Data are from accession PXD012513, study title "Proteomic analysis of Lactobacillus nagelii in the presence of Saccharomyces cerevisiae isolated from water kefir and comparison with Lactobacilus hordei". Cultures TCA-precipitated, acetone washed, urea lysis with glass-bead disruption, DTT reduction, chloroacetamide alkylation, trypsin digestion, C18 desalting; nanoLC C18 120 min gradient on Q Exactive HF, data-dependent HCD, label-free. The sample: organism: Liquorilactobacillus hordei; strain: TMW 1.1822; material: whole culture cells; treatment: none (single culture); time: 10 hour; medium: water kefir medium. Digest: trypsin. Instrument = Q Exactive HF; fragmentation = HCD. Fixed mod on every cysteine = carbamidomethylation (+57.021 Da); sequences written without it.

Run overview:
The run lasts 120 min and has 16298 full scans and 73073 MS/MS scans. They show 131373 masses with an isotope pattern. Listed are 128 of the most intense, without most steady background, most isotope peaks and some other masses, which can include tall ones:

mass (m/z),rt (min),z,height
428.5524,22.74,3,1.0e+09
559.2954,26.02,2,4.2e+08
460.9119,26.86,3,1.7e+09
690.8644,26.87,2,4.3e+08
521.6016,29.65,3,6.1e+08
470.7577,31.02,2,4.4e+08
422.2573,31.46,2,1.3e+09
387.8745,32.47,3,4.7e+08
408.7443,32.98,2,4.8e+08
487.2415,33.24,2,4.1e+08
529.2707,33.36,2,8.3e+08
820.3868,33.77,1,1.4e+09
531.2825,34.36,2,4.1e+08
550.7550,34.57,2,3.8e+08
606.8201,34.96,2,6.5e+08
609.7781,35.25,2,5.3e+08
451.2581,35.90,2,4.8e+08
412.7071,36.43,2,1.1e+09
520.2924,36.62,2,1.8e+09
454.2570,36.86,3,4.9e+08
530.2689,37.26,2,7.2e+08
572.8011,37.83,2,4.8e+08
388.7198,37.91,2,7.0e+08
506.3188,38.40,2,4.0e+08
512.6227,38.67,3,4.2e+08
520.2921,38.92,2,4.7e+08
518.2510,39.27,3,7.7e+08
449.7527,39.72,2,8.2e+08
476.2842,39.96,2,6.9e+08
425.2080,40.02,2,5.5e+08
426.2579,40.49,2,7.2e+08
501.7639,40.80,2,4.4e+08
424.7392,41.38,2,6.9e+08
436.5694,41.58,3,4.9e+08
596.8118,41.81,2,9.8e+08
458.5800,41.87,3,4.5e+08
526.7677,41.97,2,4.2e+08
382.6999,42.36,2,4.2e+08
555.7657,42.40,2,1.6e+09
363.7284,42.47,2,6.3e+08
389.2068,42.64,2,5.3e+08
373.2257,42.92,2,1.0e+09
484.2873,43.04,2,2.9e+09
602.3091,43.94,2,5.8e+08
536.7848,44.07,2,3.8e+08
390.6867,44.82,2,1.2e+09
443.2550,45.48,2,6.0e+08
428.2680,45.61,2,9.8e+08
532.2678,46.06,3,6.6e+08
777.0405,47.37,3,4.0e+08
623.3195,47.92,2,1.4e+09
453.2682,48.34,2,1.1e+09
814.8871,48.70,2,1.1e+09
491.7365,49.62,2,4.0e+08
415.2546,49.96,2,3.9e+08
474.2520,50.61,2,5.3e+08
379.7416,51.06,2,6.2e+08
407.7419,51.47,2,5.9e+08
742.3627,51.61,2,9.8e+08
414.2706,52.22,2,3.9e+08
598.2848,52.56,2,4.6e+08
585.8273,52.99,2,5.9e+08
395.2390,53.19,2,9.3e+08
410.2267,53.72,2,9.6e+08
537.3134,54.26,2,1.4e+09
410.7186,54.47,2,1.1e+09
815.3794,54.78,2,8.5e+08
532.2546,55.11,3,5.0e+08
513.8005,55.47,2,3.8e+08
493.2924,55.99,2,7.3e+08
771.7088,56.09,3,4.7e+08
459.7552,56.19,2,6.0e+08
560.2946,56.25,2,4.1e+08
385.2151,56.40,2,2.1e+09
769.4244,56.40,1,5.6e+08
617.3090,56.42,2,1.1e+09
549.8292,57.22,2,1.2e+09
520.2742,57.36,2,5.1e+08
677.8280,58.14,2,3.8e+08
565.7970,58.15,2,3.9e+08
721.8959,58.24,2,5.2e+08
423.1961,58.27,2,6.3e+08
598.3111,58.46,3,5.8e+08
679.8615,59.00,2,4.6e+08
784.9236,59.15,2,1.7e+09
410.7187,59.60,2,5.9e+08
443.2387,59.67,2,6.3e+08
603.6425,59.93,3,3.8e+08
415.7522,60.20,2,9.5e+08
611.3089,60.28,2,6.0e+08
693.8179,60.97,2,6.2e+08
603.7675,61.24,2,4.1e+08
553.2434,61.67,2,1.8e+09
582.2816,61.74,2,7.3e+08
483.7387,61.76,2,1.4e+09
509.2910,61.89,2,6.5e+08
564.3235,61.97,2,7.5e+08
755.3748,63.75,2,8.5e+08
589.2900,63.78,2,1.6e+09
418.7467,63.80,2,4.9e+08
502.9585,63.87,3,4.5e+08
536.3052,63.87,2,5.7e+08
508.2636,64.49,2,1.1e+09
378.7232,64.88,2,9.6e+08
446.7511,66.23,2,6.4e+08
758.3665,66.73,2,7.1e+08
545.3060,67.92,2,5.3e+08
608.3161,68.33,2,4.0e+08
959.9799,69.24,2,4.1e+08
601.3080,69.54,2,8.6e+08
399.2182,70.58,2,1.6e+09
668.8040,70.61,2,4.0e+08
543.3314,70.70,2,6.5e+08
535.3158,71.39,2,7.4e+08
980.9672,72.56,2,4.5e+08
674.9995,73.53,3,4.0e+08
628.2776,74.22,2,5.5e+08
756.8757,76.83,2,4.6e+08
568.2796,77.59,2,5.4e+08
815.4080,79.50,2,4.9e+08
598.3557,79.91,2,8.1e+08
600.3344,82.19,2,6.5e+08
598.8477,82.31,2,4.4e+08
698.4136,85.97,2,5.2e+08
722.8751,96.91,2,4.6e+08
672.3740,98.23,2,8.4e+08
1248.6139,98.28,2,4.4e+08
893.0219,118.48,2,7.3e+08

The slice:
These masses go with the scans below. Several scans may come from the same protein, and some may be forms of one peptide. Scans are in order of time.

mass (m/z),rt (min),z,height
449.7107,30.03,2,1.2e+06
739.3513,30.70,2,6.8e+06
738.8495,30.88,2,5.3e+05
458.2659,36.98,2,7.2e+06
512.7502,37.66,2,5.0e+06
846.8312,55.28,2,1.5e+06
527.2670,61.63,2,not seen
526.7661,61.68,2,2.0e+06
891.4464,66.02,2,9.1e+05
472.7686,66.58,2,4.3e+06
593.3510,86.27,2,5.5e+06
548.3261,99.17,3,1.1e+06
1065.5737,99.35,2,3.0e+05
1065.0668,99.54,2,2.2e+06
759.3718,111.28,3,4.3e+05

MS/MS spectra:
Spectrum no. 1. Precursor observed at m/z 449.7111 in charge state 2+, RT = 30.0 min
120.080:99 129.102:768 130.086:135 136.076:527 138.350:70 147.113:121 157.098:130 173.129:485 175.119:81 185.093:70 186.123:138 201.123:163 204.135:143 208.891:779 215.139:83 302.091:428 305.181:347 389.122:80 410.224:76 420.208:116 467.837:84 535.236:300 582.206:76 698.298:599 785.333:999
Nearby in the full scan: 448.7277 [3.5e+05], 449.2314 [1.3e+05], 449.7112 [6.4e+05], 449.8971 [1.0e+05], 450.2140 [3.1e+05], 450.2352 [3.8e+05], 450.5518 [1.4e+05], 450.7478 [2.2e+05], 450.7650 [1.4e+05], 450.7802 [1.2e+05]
Annotated peaks: 129.102: y(1)-H2O, 130.086: y(1)-NH3, 136.076: imm. Y, 147.113: y(1), 173.129: a(2), 186.123: y(2)-H2O, 201.123: b(2), 204.135: y(2), 305.181: y(3), 420.208: y(4), 535.236: y(5), 698.298: y(6), 785.333: y(7)
Top hit: ISYDDTGK, near certain

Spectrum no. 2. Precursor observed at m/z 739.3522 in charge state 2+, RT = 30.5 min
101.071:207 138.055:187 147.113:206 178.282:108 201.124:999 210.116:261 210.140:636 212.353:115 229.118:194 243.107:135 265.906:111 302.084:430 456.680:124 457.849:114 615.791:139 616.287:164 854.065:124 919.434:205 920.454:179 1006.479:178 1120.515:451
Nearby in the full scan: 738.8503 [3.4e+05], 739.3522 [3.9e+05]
Annotated peaks: 101.071: imm. Q, 147.113: y(1), 201.124: a(2), 229.118: b(2), 243.107: internal QN, 615.791: y(11)-H2O(2+), 1006.479: y(9), 1120.515: y(10)
Top hit: DIQNSNNSSEQLK picked at isotope +1, very likely

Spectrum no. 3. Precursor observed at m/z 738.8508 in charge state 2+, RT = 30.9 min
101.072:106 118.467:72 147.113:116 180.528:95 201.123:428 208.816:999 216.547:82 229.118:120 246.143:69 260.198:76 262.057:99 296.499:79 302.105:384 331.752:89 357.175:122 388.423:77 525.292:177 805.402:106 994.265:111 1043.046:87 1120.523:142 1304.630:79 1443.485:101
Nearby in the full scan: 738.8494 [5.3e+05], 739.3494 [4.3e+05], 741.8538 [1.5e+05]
Annotated peaks: 101.072: imm. Q, 147.113: y(1), 201.123: a(2), 229.118: b(2), 260.198: y(2), 357.175: b(3), 805.402: y(7), 1120.523: y(10)
Top hit: DIQNSNNSSEQLK, very likely

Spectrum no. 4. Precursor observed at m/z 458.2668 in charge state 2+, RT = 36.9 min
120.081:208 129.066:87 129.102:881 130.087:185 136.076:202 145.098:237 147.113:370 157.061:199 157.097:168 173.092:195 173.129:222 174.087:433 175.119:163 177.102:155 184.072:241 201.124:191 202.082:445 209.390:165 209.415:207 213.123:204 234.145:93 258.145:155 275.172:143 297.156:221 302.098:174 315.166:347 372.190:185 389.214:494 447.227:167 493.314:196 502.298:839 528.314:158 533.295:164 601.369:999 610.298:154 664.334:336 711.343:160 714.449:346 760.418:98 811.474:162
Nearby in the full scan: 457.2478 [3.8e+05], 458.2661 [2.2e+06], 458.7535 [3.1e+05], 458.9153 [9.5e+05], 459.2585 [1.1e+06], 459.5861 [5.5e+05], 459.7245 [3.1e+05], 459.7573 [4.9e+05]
Annotated peaks: 129.102: y(1)-H2O, 130.087: y(1)-NH3, 147.113: y(1), 173.129: internal SL-CO, 174.087: a(2), 184.072: b(2)-H2O, 201.124: internal SL, 202.082: b(2), 258.145: y(2)-NH3, 275.172: y(2), 297.156: b(3)-H2O, 315.166: b(3), 372.190: y(3)-NH3, 389.214: y(3), 502.298: y(4), 601.369: y(5), 714.449: y(6)
Top hit: NSLVINQK, near certain

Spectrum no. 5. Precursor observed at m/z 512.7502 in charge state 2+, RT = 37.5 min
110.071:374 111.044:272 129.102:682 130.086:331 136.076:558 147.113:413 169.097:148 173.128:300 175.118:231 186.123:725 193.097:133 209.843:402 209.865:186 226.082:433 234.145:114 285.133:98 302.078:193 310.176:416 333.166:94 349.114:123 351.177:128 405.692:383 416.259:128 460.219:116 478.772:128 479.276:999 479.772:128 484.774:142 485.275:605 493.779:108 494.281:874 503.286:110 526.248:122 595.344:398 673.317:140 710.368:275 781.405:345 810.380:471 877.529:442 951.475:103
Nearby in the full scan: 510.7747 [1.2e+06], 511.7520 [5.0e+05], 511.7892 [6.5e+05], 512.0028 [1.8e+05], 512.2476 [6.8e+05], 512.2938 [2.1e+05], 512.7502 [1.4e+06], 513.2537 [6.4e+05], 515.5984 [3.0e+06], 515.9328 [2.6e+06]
Annotated peaks: 129.102: y(1)-H2O, 130.086: y(1)-NH3, 136.076: imm. Y, 147.113: y(1), 226.082: b(2)-H2O, 310.176: y(2), 595.344: y(5), 710.368: y(6), 781.405: y(7)
Top hit: ENADTALYK, near certain

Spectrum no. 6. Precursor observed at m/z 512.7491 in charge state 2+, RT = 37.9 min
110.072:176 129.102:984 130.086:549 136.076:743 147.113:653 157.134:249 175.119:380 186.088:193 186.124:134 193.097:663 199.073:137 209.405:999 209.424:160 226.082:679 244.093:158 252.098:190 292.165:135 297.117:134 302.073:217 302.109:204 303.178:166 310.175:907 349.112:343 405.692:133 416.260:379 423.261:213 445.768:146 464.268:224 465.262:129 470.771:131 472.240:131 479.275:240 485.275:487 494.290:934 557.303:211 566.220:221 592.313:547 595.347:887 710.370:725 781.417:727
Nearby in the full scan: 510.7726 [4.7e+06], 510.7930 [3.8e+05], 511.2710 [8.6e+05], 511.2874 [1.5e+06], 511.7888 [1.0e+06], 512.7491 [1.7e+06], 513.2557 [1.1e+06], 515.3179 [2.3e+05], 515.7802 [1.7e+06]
Same precursor as scan 5 and at about the same time. Shared peaks include scan 5's y(1), y(2), y(5), y(6) and y(7).
Annotated peaks: 129.102: y(1)-H2O, 130.086: y(1)-NH3, 136.076: imm. Y, 147.113: y(1), 186.088: internal NA, 226.082: b(2)-H2O, 244.093: b(2), 292.165: y(2)-H2O, 297.117: b(3)-H2O, 310.175: y(2), 423.261: y(3), 494.290: y(4), 595.347: y(5), 710.370: y(6), 781.417: y(7)
Top hit: ENADTALYK, near certain

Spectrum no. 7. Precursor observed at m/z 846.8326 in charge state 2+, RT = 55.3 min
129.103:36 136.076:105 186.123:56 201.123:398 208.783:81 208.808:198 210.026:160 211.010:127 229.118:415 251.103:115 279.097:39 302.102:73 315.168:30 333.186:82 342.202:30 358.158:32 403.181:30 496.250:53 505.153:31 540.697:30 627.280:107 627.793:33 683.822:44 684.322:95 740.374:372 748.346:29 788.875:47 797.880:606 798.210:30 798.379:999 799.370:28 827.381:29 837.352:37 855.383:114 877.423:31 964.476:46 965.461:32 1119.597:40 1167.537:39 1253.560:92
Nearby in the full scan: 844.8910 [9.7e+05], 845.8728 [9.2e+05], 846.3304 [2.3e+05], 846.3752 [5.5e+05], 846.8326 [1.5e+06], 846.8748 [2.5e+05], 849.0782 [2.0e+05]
Annotated peaks: no assignments
Top hit: no reliable match

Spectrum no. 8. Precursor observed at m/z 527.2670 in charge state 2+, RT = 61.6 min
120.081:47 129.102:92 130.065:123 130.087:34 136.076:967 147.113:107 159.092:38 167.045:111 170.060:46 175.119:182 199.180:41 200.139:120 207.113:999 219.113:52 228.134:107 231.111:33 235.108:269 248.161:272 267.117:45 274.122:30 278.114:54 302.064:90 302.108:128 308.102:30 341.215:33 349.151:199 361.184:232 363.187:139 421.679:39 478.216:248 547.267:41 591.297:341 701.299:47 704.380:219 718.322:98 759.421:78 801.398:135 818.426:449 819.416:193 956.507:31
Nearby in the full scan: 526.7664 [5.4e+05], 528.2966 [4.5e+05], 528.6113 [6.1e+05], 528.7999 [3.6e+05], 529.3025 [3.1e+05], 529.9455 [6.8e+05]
Annotated peaks: 129.102: y(1)-H2O, 130.087: y(1)-NH3, 136.076: imm. Y, 147.113: y(1), 200.139: internal NL-CO, 207.113: a(2), 228.134: internal NL, 235.108: b(2), 248.161: y(2), 278.114: internal YN, 341.215: internal NLL, 349.151: b(3), 363.187: y(3), 478.216: y(4), 591.297: y(5), 704.380: y(6), 801.398: y(7)-NH3, 818.426: y(7)
Top hit: AYNLLDDTK picked at isotope +1, near certain

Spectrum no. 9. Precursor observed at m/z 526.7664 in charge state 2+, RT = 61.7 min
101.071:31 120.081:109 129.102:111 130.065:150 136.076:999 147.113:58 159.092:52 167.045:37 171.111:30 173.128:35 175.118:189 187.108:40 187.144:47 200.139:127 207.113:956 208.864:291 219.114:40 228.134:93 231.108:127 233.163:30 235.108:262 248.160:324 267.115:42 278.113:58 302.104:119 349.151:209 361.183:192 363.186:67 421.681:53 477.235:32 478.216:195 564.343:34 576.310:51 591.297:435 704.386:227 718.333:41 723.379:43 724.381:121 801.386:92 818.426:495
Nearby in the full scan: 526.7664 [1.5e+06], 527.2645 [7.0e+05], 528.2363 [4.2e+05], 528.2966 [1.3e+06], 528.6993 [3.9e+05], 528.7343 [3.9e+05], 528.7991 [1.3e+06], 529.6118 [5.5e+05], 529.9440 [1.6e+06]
Annotated peaks: 129.102: y(1)-H2O, 136.076: imm. Y, 147.113: y(1), 200.139: internal NL-CO, 207.113: a(2), 228.134: internal NL, 235.108: b(2), 248.160: y(2), 278.113: internal YN, 349.151: b(3), 363.186: y(3), 478.216: y(4), 591.297: y(5), 704.386: y(6), 818.426: y(7)
Top hit: AYNLLDDTK, near certain

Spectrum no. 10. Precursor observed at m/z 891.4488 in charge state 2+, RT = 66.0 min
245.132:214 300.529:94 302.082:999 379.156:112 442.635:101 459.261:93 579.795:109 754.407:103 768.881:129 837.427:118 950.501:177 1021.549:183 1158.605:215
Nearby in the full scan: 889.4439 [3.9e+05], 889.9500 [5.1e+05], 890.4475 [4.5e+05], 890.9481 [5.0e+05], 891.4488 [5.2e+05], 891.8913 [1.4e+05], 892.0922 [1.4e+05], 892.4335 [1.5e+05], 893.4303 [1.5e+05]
Annotated peaks: 245.132: b(2), 579.795: y(10)(2+), 768.881: y(13)(2+), 837.427: y(7), 950.501: y(8), 1021.549: y(9), 1158.605: y(10)
Top hit: MIYSQHALSNINAYR picked at isotope +1, very likely

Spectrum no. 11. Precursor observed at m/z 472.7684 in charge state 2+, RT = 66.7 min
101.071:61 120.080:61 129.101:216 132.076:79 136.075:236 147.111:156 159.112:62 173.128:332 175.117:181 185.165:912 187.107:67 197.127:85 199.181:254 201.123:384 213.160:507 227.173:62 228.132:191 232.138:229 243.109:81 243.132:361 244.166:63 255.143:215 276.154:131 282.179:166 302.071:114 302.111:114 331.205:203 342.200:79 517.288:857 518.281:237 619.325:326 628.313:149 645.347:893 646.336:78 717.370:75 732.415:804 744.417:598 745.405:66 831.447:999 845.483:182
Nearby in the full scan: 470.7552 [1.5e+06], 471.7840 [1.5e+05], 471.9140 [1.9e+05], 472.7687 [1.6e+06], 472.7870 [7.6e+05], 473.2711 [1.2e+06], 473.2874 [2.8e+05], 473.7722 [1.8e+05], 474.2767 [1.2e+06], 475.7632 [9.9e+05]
Annotated peaks: 101.071: imm. Q, 159.112: internal SV-CO, 173.128: a(2), 175.117: y(1), 187.107: internal SV, 201.123: b(2), 228.132: internal VQ, 232.138: y(2), 282.179: b(3)-H2O, 331.205: y(3), 517.288: y(4), 628.313: y(5)-NH3, 645.347: y(5), 744.417: y(6), 831.447: y(7)
Top hit: ISVQWVGR, near certain

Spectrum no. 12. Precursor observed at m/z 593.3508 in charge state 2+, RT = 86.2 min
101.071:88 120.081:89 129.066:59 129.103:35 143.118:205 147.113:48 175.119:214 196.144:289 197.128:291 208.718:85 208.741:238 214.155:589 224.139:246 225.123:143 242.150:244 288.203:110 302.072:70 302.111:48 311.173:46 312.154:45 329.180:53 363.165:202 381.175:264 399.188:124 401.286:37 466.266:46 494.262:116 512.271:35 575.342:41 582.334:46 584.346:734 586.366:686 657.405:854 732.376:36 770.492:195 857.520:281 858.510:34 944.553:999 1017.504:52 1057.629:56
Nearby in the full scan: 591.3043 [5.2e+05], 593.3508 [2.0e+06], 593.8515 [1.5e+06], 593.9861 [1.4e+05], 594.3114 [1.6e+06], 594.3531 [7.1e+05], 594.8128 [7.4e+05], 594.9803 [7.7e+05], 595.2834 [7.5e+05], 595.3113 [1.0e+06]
Annotated peaks: 101.071: a(1), 129.066: internal AG, 175.119: y(1), 214.155: a(2), 224.139: b(2)-H2O, 225.123: b(2)-NH3, 242.150: b(2), 288.203: y(2), 311.173: b(3)-H2O, 312.154: b(3)-NH3, 329.180: b(3), 399.188: b(4)-NH3, 401.286: y(3), 512.271: b(5)-NH3, 584.346: prec-H2O(2+), 586.366: y(5), 657.405: y(6), 770.492: y(7), 857.520: y(8), 944.553: y(9), 1057.629: y(10)
Top hit: QLSSLAGQLLR, near certain

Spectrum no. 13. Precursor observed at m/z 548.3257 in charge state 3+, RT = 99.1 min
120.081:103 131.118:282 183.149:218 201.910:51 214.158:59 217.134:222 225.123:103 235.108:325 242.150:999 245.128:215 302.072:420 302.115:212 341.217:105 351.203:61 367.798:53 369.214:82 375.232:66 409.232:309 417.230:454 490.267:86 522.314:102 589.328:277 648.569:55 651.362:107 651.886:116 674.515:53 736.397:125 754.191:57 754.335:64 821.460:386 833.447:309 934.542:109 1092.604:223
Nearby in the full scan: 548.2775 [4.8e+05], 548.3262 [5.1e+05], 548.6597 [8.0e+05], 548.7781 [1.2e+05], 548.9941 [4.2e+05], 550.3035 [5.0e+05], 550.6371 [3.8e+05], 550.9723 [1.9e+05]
Annotated peaks: 214.158: a(2), 225.123: b(2)-NH3, 242.150: b(2), 341.217: b(3), 369.214: internal PISA, 409.232: y(3), 522.314: y(4), 651.362: y(5), 651.886: y(12)(2+), 821.460: y(7), 934.542: y(8), 1092.604: y(10)
Top hit: LQVPISALGIELPHR, near certain

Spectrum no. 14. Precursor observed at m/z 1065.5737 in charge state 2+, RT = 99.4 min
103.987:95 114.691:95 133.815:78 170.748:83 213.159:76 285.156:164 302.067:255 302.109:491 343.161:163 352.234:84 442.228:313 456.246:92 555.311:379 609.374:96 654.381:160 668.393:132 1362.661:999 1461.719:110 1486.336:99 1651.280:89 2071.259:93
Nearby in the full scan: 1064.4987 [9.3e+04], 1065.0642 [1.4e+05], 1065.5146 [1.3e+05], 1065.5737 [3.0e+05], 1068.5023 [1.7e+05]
Annotated peaks: 213.159: internal LV, 343.161: b(3), 442.228: internal NDLV, 456.246: b(4), 555.311: b(5), 668.393: b(6), 1362.661: y(12), 1461.719: y(13)
Top hit: INDLVLVPSENSEQFIVGR picked at isotope +1, very likely

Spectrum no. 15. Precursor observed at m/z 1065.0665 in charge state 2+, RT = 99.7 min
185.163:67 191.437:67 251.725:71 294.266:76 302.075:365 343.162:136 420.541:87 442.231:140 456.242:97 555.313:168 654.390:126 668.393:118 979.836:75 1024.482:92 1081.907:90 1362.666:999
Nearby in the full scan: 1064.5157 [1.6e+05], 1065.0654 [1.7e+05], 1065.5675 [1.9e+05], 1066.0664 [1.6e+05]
Annotated peaks: 343.162: b(3), 442.231: internal NDLV, 456.242: b(4), 555.313: b(5), 668.393: b(6), 1362.666: y(12)
Top hit: INDLVLVPSENSEQFIVGR, very likely

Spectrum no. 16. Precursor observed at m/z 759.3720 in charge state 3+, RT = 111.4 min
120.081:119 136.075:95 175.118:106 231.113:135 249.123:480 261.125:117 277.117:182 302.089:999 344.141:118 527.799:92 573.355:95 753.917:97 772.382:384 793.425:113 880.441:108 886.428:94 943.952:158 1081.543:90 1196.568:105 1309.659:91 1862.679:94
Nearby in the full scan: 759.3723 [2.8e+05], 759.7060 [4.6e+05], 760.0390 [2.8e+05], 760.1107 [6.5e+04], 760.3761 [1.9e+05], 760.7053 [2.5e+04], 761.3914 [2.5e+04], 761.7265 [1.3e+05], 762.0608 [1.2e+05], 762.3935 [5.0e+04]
Annotated peaks: 120.081: imm. F, 136.075: imm. Y, 175.118: y(1), 249.123: a(2), 277.117: b(2), 344.141: internal LDD, 573.355: y(4), 772.382: y(13)(2+), 793.425: y(6), 886.428: y(15)(2+), 943.952: y(16)(2+), 1081.543: y(9), 1196.568: y(10), 1309.659: y(11)
Top hit: EFLDDLPHLDSNSGYWLVR, near certain

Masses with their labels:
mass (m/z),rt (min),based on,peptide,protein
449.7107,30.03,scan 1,ISYDDTGK,Uncharacterized protein (A0A3Q8C996)
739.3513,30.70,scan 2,DIQNSNNSSEQLK picked at isotope +1,Uncharacterized protein (A0A3Q8C996)
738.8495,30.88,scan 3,DIQNSNNSSEQLK,Uncharacterized protein (A0A3Q8C996)
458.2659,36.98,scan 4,NSLVINQK,Uncharacterized protein (A0A3Q8C996)
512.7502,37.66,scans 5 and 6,ENADTALYK,Uncharacterized protein (A0A3Q8C996)
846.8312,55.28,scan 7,not assigned,-
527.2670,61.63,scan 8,AYNLLDDTK picked at isotope +1,recX
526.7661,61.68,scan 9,AYNLLDDTK,recX
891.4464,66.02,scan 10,MIYSQHALSNINAYR picked at isotope +1,Uncharacterized protein (A0A3Q8C996)
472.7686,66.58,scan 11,ISVQWVGR,Uncharacterized protein (A0A3Q8C996)
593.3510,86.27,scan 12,QLSSLAGQLLR,Uncharacterized protein (A0A3Q8C996)
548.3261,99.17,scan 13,LQVPISALGIELPHR,Uncharacterized protein (A0A3Q8C996)
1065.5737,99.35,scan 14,INDLVLVPSENSEQFIVGR picked at isotope +1,Uncharacterized protein (A0A3Q8C996)
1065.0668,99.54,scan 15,INDLVLVPSENSEQFIVGR,Uncharacterized protein (A0A3Q8C996)
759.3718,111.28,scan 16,EFLDDLPHLDSNSGYWLVR,Uncharacterized protein (A0A3Q8C996)

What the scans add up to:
- Scans 1, 2, 3, 4, 5, 6, 10, 11, 12, 13, 14, 15 and 16: 10 peptides of Uncharacterized protein (BSQ49_04905, A0A3Q8C996, Liquorilactobacillus hordei). These scans cover residues 7-25, 52-64, 101-108, 114-124, 131-149, 181-188, 192-215, 312-319 and 374-388 of its 412 residues.